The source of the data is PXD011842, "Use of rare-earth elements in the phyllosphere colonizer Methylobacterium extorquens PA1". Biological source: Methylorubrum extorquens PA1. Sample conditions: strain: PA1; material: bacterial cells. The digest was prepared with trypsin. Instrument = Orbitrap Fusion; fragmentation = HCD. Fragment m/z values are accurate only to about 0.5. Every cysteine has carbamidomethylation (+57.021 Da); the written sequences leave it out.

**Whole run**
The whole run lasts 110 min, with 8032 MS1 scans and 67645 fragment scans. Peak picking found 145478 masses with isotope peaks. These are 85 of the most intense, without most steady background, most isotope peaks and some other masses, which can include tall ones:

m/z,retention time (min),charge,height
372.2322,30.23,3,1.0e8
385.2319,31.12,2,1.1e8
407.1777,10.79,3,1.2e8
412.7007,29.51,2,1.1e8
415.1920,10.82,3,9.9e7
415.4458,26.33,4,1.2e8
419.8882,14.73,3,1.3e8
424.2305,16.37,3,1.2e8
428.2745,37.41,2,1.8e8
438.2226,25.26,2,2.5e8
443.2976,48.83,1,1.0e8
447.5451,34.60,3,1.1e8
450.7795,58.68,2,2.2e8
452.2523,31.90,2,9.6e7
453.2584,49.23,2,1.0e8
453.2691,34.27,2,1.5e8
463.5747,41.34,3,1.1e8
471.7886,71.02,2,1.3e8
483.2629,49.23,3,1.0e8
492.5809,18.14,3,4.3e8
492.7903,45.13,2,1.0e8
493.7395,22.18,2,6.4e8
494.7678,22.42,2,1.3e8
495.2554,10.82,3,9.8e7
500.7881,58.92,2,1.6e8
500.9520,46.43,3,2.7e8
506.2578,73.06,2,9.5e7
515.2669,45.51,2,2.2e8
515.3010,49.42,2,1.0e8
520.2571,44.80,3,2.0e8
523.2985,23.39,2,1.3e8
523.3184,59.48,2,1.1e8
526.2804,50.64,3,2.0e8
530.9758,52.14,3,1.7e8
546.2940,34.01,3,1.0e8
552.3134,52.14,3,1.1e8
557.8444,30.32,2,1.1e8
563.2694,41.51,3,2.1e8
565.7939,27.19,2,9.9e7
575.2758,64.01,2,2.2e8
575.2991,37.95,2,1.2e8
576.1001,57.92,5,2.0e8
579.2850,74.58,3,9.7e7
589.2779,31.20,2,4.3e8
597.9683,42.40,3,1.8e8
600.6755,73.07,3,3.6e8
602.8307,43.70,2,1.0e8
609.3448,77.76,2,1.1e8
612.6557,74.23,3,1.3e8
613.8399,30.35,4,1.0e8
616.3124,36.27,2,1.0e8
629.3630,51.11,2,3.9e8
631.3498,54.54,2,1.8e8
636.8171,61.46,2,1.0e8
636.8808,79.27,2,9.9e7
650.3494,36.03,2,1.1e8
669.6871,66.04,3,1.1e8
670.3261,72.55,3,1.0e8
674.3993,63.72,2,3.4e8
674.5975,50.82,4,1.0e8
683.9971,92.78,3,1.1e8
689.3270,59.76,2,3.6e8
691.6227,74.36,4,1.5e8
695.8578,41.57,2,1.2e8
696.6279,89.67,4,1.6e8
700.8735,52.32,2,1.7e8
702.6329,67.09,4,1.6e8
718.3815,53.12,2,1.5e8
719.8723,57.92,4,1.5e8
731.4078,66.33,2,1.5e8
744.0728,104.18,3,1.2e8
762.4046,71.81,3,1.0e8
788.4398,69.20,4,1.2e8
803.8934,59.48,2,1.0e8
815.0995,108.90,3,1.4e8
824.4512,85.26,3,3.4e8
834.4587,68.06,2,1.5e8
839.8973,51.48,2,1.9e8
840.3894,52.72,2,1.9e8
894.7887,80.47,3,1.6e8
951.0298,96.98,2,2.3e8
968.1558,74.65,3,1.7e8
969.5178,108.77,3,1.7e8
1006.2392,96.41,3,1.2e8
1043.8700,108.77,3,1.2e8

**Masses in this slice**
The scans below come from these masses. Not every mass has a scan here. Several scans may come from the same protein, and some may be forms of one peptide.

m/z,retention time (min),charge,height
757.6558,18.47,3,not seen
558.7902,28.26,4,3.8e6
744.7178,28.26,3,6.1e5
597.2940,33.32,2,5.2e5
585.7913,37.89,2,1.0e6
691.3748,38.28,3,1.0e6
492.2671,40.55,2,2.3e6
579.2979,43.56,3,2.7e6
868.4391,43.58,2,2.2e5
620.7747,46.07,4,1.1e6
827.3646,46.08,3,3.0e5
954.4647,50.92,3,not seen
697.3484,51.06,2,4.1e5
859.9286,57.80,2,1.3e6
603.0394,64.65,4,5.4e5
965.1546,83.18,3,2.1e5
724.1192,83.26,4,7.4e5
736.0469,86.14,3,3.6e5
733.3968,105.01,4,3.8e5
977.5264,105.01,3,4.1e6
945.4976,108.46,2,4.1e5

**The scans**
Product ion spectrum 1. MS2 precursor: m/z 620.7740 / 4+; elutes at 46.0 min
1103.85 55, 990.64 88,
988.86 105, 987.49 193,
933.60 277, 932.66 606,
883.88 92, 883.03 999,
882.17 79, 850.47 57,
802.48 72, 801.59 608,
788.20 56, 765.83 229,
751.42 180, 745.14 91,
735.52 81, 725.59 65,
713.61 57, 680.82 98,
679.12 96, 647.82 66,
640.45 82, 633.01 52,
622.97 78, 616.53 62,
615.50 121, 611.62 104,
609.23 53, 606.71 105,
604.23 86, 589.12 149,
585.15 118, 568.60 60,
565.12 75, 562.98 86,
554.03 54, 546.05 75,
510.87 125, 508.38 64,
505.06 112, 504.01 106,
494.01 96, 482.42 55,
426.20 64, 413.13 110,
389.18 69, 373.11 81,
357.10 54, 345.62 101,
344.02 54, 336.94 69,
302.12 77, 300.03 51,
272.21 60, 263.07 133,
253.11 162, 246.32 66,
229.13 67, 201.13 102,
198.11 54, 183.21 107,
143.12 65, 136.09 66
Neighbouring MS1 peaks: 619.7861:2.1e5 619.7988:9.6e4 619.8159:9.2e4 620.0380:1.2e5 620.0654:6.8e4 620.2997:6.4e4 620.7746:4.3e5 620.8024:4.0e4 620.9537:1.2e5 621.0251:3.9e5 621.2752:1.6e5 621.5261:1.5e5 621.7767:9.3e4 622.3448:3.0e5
Peptide matches:
1) LDDCIVYASGRPCPMCHAAMR: near certain, 99%
Annotation:
ion	m/z
immonium Y	136.09
a2+	201.13
b2+	229.13
b3+	344.02
y6++	373.11
b4+	504.01
y5+	585.15
y15+++ or a5+	589.12
y6+	745.14
y19+++	751.42
y13++	765.83
y14++	801.59
y15++	883.03
y16++	932.66
y17++	988.86

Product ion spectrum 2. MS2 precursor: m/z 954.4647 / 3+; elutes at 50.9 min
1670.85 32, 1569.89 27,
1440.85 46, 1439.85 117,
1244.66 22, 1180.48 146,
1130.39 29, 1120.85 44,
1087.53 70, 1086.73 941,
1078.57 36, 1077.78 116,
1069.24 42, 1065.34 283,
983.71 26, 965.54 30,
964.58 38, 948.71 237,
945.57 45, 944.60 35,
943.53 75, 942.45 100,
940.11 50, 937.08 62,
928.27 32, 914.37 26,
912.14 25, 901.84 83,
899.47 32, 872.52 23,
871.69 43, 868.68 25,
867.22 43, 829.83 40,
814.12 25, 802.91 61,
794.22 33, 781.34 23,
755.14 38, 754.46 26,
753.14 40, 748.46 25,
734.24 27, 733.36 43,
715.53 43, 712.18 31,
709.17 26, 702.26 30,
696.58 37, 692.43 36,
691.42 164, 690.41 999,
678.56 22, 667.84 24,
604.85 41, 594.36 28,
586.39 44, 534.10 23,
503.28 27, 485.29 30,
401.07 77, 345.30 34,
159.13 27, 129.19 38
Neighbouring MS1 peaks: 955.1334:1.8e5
Peptide matches:
1) GTTDKTEPSLVEPDRDTLTDPPTGYR: very likely, 90%
Annotation:
ion	m/z
b2+	159.13
b5-H2O+	485.29
b5+	503.28
b6-H2O+	586.39
b13++	678.56
y6+	690.41
y6+ 13C	691.42
y12++	696.58
b7+	733.36
b7+ 13C	734.24
b15++	814.12
y15++	867.22
b16++	871.69
b9-H2O+	899.47
y24+++	901.84
parent-H2O+++	948.71
y19++	1065.34
b20-H2O++	1077.78
b20++	1086.73
y21++	1180.48

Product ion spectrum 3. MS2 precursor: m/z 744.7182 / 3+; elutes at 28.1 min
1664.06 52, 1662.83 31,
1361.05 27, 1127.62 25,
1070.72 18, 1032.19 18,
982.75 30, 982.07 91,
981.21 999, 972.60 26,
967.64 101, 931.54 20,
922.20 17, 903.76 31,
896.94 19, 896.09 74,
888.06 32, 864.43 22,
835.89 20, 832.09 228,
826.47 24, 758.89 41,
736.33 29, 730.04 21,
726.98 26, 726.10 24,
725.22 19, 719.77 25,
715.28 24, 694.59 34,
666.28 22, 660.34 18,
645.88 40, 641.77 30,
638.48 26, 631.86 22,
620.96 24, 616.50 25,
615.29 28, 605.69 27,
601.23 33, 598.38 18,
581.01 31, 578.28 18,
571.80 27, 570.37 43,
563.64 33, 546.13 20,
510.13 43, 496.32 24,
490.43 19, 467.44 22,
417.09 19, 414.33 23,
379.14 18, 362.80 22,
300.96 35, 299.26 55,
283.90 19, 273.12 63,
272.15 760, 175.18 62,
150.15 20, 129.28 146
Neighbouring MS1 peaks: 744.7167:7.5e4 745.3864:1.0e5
Peptide matches:
1) VAKPQGGPVGGPISDREEADPR: very likely, 90%
Annotation:
ion	m/z
y1+	175.18
y2+	272.15
b3+	299.26
a5+	496.32
b7+	638.48
b16++	758.89
y16++	826.47
b18++	888.06
b11-NH3+	931.54
y19++	967.64
b20++	981.21

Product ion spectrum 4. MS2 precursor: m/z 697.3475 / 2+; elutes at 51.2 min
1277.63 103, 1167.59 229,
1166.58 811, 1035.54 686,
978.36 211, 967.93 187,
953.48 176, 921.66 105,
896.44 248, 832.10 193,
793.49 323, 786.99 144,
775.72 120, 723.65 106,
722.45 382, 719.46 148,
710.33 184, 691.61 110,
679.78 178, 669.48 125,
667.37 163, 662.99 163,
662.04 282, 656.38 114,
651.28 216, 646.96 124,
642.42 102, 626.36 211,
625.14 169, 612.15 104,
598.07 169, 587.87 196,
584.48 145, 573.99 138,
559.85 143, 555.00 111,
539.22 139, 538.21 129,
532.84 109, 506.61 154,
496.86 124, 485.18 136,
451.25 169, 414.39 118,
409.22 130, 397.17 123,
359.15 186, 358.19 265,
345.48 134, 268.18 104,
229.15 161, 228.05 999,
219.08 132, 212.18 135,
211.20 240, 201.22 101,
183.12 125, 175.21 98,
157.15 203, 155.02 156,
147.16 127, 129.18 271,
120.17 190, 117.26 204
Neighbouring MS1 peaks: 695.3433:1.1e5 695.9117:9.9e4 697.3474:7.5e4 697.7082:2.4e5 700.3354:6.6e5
Peptide matches:
1) VQMGGGAAALEAYR: near certain, 99%
Annotation:
ion	m/z
y1-H2O+	157.15
y1+	175.21
b2-NH3+	211.20
b2+	228.05
y7++	397.17
y3+	409.22
y4+	538.21
y5+	651.28
y6+	722.45
y7+	793.49
y9+	921.66
y10+	978.36
y11+	1035.54
y12+	1166.58
y12+ 13C	1167.59
y13-NH3+	1277.63

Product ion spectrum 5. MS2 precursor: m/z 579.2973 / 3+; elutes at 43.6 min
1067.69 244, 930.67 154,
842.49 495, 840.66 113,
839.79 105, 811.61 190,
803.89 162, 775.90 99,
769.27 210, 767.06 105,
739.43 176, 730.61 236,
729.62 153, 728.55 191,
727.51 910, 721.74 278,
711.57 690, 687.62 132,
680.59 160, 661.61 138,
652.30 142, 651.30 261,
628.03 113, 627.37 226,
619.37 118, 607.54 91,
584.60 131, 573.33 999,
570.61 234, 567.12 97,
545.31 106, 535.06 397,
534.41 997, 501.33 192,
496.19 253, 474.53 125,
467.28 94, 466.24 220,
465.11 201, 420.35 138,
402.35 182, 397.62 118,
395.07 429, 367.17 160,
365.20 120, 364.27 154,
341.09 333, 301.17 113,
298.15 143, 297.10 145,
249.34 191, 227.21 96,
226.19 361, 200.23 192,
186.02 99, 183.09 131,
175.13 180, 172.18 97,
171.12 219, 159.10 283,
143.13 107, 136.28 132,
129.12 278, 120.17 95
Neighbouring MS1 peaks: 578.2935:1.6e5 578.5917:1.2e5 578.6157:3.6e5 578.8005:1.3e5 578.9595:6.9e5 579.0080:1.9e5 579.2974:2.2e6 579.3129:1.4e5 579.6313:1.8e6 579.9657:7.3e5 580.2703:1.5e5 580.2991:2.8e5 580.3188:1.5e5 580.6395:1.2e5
Peptide matches:
1) QADPAWPKDPEVVQR: near certain, 99%
Annotation:
ion	m/z
immonium W	159.10
y1+	175.13
b2+	200.23
y6++	364.27
y3+	402.35
b5-NH3+	466.24
b5-NH3+ 13C	467.28
y4+	501.33
y9++	534.41
parent-H2O+++	573.33
y10++	627.37
y12++	711.57
y6+	727.51
y6+ 13C	728.55
y13++	769.27
y7+	842.49
y9+	1067.69

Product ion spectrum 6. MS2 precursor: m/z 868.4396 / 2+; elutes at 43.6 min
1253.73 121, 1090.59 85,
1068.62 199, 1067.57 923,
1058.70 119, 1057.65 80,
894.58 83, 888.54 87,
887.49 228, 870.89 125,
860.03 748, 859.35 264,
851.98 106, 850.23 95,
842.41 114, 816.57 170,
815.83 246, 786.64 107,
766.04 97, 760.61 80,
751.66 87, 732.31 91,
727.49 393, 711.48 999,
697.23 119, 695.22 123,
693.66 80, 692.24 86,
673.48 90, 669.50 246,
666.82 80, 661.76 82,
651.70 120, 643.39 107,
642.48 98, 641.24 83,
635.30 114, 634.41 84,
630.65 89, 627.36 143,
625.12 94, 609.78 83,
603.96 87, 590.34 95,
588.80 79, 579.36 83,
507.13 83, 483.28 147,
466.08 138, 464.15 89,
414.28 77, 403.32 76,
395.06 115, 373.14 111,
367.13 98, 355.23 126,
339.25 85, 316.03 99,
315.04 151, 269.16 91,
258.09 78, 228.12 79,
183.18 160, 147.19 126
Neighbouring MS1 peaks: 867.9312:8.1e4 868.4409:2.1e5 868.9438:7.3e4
Same neutral mass as scan 5, in a different charge state and at about the same time. The peaks in common include that scan's y6+, y7+, y9+, y10++ and y12++.
Peptide matches:
1) QADPAWPKDPEVVQR: near certain, 98%
Annotation:
ion	m/z
b2-NH3+	183.18
b3+	315.04
b5+	483.28
y10++	627.36
y12++	711.48
y6+	727.49
y7+	842.41
parent-H2O++	859.35
b8+	894.58
y9+	1067.57
y9+ 13C	1068.62
y10+	1253.73

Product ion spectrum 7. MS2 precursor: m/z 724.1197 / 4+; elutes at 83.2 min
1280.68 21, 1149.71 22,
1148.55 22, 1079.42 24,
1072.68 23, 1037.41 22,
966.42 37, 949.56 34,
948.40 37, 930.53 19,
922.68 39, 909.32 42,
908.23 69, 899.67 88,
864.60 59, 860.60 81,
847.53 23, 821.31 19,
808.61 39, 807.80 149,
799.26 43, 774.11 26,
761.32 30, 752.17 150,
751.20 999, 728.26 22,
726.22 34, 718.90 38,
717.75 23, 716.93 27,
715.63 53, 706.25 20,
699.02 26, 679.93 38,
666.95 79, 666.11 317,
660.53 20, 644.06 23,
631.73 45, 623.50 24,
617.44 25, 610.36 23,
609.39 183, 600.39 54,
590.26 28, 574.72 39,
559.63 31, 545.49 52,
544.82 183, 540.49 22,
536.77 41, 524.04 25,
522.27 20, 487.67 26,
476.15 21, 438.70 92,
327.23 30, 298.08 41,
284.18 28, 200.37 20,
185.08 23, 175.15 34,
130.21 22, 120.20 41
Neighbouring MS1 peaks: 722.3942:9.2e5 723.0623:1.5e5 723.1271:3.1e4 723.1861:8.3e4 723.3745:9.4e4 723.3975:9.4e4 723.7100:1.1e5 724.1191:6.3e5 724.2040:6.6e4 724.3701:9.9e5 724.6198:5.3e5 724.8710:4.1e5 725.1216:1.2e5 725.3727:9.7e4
Peptide matches:
1) EGEFMRDTLSNLGLIEPDRPAITYR: near certain, 99%
Annotation:
ion	m/z
immonium F	120.20
y1+	175.15
b3-H2O+	298.08
y7++	438.70
y9++	544.82
y10++	609.39
y5+	623.50
y11++	666.11
y13++	751.20
y14++	807.80
y22+++	860.60
y15++	864.60
y16++	908.23
b8-H2O+	948.40
b8+	966.42
y19++	1072.68
b9+	1079.42
b10-H2O+	1148.55

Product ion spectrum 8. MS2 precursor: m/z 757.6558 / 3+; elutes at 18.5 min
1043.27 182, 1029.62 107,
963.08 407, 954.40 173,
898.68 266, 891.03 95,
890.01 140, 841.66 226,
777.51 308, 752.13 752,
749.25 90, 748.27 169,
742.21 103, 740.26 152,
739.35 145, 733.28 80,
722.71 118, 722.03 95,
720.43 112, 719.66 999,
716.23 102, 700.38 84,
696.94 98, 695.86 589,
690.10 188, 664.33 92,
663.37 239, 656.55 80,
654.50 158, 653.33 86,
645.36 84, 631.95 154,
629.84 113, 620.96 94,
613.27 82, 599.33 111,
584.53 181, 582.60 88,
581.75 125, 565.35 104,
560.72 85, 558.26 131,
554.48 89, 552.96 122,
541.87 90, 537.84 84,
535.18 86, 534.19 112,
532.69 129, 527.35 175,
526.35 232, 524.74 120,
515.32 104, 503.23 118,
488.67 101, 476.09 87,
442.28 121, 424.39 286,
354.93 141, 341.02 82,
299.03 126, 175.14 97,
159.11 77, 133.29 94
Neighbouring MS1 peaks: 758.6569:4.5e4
Peptide matches:
1) DACENKDIYGEEGQGNCRR: near certain, 99%
Annotation:
ion	m/z
a2+	159.11
y1+	175.14
y7++	424.39
b4+	476.09
y10++	581.75
y11++	663.37
y17+++	695.86
y18+++ or y12++	719.66
b13-NH3++	733.28
y13++	777.51
y14++	841.66
y15++	898.68
y16++	963.08
y17++	1043.27

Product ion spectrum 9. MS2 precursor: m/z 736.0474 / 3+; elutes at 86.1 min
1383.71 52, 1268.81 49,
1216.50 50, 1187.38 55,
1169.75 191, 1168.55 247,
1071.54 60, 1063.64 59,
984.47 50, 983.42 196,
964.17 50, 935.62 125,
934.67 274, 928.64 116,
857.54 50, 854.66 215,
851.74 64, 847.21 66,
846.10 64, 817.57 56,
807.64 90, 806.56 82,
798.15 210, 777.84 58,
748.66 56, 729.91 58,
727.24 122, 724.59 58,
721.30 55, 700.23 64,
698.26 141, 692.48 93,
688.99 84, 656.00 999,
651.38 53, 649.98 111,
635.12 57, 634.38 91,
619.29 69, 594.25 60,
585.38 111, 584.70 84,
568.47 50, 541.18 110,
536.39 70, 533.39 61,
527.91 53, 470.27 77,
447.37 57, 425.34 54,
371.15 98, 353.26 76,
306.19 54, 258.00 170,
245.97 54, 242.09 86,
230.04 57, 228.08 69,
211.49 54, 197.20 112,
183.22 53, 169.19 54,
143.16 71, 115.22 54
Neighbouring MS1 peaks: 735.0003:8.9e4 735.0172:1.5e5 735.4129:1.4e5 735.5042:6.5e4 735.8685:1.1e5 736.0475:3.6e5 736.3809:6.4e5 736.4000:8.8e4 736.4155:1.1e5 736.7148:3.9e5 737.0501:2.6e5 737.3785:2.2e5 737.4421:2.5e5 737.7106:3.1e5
Peptide matches:
1) AAVPCIVLDVPHQWSAWTR: near certain, 99%
Annotation:
ion	m/z
a2+	115.22
b2+	143.16
b3+	242.09
b9++	470.27
y4+	533.39
y8++	536.39
b11++	568.47
y9++	584.70
y10++	634.38
y16+++	656.00
y17+++	688.99
y12++	748.66
y13++	798.15
y6+ or b8-H2O+	806.56
y14++	854.66
y15++ or y7+	934.67
y16++	983.42
y8+	1071.54
y9+	1168.55
y9+ 13C	1169.75

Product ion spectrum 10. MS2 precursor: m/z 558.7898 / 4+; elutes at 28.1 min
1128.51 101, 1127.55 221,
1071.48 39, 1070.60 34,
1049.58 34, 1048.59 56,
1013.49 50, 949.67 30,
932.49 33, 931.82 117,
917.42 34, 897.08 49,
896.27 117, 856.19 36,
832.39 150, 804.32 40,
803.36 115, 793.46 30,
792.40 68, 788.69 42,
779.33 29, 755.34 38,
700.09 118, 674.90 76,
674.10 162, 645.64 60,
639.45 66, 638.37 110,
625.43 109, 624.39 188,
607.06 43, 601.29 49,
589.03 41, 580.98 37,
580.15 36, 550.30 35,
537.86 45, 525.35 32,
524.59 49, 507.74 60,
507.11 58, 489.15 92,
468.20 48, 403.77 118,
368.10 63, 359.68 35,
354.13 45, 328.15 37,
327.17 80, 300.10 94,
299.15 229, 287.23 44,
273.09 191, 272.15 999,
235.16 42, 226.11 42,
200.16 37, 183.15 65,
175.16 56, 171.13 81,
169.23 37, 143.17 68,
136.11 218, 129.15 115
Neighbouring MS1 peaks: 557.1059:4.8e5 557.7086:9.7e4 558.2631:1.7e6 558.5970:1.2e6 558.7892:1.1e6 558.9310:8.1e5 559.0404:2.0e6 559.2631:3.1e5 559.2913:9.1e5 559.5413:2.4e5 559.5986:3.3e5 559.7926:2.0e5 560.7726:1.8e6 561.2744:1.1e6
The same neutral mass as scan 3, at another charge and at about the same time. The peaks in common include that scan's b3+, b7+, y1+ and y2+.
Peptide matches:
1) VAKPQGGPVGGPISDREEADPR: very likely, 90%
Annotation:
ion	m/z
a2+	143.17
b2+	171.13
y1+	175.16
y2+	272.15
b3+	299.15
y9++	537.86
b7+	638.37
y13++	700.09

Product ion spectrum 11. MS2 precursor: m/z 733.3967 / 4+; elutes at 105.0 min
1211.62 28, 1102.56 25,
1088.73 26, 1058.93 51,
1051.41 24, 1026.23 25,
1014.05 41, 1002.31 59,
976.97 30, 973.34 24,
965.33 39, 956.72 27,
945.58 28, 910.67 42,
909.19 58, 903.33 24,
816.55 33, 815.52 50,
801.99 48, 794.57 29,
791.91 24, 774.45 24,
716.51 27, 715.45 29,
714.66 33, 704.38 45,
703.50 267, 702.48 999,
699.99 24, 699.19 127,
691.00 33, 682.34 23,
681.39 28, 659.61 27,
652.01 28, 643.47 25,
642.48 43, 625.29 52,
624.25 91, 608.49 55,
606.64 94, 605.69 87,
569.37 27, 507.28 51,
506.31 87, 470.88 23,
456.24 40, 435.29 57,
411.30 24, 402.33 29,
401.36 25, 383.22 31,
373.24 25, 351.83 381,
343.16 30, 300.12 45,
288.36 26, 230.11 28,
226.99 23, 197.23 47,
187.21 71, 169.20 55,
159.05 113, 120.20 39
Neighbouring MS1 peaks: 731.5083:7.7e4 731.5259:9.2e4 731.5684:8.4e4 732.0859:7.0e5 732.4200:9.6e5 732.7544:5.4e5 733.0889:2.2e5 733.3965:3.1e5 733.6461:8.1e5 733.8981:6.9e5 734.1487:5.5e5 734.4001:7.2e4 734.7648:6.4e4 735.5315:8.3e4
Peptide matches:
1) SVLTQIIFEQENKAGDDNLLPVAFLR: very likely, 90%
Annotation:
ion	m/z
immonium F	120.20
a2+	159.05
b2-H2O+	169.20
b2+	187.21
y2+	288.36
y6++	351.83
b4-H2O+	383.22
b4+	401.36
y3+	435.29
y4+	506.31
b6+	642.48
y6+	702.48
y6+ 13C	703.50
y7+	815.52
y7+ 13C	816.55
y19++	1088.73

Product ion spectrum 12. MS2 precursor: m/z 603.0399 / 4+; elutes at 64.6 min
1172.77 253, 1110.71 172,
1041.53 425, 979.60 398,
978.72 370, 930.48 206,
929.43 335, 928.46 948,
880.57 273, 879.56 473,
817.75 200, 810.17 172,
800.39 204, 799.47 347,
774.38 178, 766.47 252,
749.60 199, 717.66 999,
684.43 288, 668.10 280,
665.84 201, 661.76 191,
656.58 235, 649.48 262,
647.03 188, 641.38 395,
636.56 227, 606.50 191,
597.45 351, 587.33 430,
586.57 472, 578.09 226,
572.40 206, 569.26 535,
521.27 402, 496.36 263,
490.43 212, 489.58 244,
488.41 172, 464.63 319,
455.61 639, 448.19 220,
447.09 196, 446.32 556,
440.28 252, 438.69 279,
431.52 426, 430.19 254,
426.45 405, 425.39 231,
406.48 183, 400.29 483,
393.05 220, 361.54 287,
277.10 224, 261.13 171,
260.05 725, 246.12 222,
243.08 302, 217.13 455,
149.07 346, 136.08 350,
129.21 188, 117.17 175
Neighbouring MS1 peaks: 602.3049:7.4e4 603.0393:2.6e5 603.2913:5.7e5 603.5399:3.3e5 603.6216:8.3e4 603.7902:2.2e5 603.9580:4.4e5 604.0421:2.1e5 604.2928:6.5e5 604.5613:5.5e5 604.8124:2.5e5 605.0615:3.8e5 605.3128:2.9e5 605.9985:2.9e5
Peptide matches:
1) MQPPFHTVSIVMIEDDEGHAR: near certain, 99%
Annotation:
ion	m/z
y2+	246.12
b2+	260.05
y7++	400.29
y4+	440.28
y9++	521.27
y5+	569.26
y10++	586.57
y11++	636.56
y6+	684.43
y19+++	717.66
y7+	799.47
y7+ 13C	800.39
y8+	928.46
y8+ 13C	929.43
y17++	978.72
y9+	1041.53

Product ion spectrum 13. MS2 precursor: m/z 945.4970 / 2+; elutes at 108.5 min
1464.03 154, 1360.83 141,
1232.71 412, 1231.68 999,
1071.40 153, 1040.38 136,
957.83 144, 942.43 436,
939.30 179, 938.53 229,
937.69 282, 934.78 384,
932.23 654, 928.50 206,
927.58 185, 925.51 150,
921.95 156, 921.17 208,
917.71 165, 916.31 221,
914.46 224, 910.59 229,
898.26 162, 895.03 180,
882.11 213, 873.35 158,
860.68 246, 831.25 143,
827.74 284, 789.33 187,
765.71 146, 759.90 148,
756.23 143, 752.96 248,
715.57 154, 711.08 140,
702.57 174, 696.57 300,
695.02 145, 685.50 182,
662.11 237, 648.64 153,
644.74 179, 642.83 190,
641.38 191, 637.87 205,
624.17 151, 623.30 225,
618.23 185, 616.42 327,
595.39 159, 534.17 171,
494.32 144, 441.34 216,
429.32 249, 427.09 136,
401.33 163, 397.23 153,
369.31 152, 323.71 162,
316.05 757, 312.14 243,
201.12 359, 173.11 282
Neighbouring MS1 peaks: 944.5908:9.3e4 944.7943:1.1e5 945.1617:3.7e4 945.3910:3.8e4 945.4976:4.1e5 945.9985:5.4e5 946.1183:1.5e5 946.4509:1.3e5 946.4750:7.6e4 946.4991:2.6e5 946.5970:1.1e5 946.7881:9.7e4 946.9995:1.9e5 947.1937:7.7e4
Peptide matches:
1) TVDLTEPAFDALTDLLR: near certain, 99%
Annotation:
ion	m/z
a2+	173.11
b2+	201.12
b3+	316.05
y3+	401.33
b4+	429.32
y11++	616.42
b6-H2O+	641.38
b7+	756.23
y16++	895.03
y8+	916.31
b10-H2O+	1071.40
y11+	1231.68
y11+ 13C	1232.71
y12+	1360.83

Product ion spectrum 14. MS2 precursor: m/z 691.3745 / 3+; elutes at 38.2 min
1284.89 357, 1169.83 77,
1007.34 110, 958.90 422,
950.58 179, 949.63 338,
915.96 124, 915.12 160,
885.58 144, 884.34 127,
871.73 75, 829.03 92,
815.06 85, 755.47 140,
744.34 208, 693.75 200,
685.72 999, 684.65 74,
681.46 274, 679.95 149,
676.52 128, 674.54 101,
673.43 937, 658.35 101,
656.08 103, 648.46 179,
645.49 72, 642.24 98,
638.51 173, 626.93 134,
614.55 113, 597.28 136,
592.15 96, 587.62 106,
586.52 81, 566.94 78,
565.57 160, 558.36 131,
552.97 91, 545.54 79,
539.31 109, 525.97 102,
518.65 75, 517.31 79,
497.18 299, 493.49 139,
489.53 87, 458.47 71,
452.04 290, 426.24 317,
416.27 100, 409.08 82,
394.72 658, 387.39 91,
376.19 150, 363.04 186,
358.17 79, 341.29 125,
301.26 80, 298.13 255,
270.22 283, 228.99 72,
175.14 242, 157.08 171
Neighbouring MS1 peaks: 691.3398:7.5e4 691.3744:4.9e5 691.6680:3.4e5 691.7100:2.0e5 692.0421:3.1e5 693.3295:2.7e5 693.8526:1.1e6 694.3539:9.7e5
Peptide matches:
1) RSPVVVLTTTDDSREIQR: near certain, 99%
Annotation:
ion	m/z
y1+	175.14
b5++	270.22
b3+	341.29
y6++	394.72
y3+	416.27
y4+	545.54
b6+	638.51
y5-NH3+	684.65
parent-H2O+++	685.72
b14-H2O++	755.47
b15++	829.03
b16++ or y7-H2O+	885.58
y16++	915.12
b17++	949.63
y17++	958.90
b11+	1169.83
b12+	1284.89

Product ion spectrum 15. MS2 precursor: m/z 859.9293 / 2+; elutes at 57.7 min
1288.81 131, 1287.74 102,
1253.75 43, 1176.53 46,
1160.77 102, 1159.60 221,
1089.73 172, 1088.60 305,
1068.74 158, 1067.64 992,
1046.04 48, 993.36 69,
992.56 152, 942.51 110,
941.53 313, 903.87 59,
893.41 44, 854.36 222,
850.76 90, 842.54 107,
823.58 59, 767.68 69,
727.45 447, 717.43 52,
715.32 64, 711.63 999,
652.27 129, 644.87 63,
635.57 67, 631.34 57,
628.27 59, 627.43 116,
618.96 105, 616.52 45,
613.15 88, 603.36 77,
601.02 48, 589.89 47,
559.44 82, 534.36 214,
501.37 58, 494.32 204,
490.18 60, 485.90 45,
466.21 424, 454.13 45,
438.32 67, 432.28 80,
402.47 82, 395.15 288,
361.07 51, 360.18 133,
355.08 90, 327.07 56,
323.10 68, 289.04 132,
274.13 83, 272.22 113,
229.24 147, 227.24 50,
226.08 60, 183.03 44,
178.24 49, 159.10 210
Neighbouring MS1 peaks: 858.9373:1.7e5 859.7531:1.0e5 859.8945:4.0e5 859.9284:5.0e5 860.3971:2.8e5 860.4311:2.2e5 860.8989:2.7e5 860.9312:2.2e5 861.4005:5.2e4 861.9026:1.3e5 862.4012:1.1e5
Against scan 6, the neutral mass is about 17.02 Da lighter. Recurring here: that scan's y6+, y7+, y9+, y10+, y10++ and y12++. Shifted by that mass: scan 6's b5+ to 466.21.
Peptide matches:
1) [Gln->pyro-Glu]-QADPAWPKDPEVVQR: near certain, 99%
Annotation:
ion	m/z
immonium W	159.10
b2+	183.03
b4+	395.15
y3+	402.47
a5+	438.32
b5+	466.21
y8++	485.90
y4+	501.37
y9++	534.36
y10++	627.43
b6+	652.27
y12++	711.63
y6+	727.45
y7+	842.54
b9+	992.56
b9+ 13C	993.36
y9+	1067.64
y9+ 13C	1068.74
y10+	1253.75

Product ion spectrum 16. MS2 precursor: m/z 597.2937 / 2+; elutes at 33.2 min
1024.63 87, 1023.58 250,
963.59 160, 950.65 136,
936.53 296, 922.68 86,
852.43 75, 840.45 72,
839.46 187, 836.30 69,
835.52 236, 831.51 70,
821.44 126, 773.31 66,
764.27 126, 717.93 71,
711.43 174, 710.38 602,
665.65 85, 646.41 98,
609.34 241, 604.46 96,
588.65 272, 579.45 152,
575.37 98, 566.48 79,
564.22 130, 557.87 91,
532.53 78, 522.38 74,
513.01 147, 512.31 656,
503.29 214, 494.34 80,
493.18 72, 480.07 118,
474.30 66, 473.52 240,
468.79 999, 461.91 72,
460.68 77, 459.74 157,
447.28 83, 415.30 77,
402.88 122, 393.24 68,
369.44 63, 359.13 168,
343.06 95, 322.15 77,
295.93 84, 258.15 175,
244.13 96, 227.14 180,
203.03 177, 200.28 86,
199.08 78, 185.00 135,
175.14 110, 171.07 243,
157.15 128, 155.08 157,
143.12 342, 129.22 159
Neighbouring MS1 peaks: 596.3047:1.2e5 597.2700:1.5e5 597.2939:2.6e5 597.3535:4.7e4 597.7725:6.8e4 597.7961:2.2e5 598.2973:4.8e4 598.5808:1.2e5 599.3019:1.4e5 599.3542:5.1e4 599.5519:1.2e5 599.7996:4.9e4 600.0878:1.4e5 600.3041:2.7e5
Peptide matches:
1) AVSPETSEAFR: near certain, 99%
Annotation:
ion	m/z
a2+	143.12
y1-H2O+	157.15
b2+	171.07
y1+	175.14
b3+	258.15
y2+	322.15
y3+	393.24
y8++	468.79
y9++	512.31
y4+	522.38
y5+	609.34
y6+	710.38
y6+ 13C	711.43
a8+	773.31
y7-H2O+	821.44
y7+	839.46
y7+ 13C	840.45
y8+	936.53
y9+	1023.58
y9+ 13C	1024.63

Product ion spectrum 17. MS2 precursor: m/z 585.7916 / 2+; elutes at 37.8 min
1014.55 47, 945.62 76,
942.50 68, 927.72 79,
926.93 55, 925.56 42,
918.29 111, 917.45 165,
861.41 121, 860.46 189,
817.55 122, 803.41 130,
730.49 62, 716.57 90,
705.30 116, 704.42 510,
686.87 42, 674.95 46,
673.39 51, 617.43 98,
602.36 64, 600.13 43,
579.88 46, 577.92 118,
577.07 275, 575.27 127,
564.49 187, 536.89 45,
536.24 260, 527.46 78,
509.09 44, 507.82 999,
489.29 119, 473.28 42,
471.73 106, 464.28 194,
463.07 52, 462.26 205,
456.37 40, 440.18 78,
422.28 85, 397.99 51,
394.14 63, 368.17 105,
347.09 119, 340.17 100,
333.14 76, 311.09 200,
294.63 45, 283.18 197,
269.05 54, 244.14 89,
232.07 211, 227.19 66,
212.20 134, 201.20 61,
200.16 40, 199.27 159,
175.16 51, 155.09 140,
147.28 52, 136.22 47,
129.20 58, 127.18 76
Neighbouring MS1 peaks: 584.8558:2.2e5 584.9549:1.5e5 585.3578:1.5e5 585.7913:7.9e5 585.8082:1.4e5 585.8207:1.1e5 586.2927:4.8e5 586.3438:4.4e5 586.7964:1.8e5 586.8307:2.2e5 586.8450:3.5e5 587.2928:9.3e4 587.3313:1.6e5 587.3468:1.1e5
Peptide matches:
1) VGPGGVEIDDGR: near certain, 99%
Annotation:
ion	m/z
a2+	129.20
y1+	175.16
y2+	232.07
a4+	283.18
b4+	311.09
a5+	340.17
y3+	347.09
b5+	368.17
y4+	462.26
y4+ 13C	463.07
y10++	507.82
y11++	536.24
y5+	575.27
parent-H2O++	577.07
y6+	704.42
y6+ 13C	705.30
y7+	803.41
y8+	860.46
y8+ 13C	861.41
y9+	917.45
y9+ 13C	918.29
y10+	1014.55

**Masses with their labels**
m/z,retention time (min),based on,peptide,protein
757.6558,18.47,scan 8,DACENKDIYGEEGQGNCRR,Uncharacterized protein (A0A1S1P5I4)
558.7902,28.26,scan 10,VAKPQGGPVGGPISDREEADPR,DUF3035 domain-containing protein (A0AAX3WLR7)
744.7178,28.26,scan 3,VAKPQGGPVGGPISDREEADPR,DUF3035 domain-containing protein (A0AAX3WLR7)
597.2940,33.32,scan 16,AVSPETSEAFR,FAD-dependent oxidoreductase (A0AAX3WH97)
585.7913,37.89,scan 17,VGPGGVEIDDGR,Uncharacterized protein (A0A1S1P5I4)
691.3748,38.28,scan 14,RSPVVVLTTTDDSREIQR,Response regulator (A0A1S1PAL1)
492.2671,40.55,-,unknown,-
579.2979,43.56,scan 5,QADPAWPKDPEVVQR,DUF3035 domain-containing protein (A0AAX3WLR7)
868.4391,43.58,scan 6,QADPAWPKDPEVVQR,DUF3035 domain-containing protein (A0AAX3WLR7)
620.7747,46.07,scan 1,LDDCIVYASGRPCPMCHAAMR,Nucleoside deaminase (A0AAX3W9W5)
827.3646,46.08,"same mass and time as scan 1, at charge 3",LDDCIVYASGRPCPMCHAAMR,Nucleoside deaminase (A0AAX3W9W5)
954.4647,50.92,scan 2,GTTDKTEPSLVEPDRDTLTDPPTGYR,DUF3035 domain-containing protein (A0AAX3WLR7)
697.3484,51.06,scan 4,VQMGGGAAALEAYR,AAA family ATPase (A0A1S1P4R8)
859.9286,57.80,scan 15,[Gln->pyro-Glu]-QADPAWPKDPEVVQR,DUF3035 domain-containing protein (A0AAX3WLR7)
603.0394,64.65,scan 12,MQPPFHTVSIVMIEDDEGHAR,Response regulator (A0A1S1PAL1)
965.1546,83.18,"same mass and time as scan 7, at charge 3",EGEFMRDTLSNLGLIEPDRPAITYR,DUF3035 domain-containing protein (A0AAX3WLR7)
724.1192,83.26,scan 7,EGEFMRDTLSNLGLIEPDRPAITYR,DUF3035 domain-containing protein (A0AAX3WLR7)
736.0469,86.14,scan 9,AAVPCIVLDVPHQWSAWTR,AAA family ATPase (A0A1S1P4R8)
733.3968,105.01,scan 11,SVLTQIIFEQENKAGDDNLLPVAFLR,phaR
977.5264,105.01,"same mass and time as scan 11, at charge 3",SVLTQIIFEQENKAGDDNLLPVAFLR,phaR
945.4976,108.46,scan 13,TVDLTEPAFDALTDLLR,AAA family ATPase (A0A1S1P4R8)

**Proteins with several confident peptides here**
- Scans 2, 3, 5, 6, 7, 10 and 15: 4 peptides of DUF3035 domain-containing protein (KEC54_13090, A0AAX3WLR7, Methylorubrum extorquens). These scans cover residues 39-63, 91-105, 173-198 and 204-225 of its 234 residues.
- Scans 4, 9 and 13: 3 peptides of AAA family ATPase (BK022_17935, A0A1S1P4R8, Methylorubrum extorquens). These scans cover residues 49-62 and 243-278 of its 414 residues.
- Scans 8 and 17: 2 peptides of Uncharacterized protein (BK022_09030, A0A1S1P5I4, Methylorubrum extorquens). These scans cover residues 28-39 and 59-77 of its 83 residues.
- Scans 12 and 14: 2 peptides of Response regulator (BK022_04160, A0A1S1PAL1, Methylorubrum extorquens). These scans cover residues 1-21 and 92-109 of its 148 residues.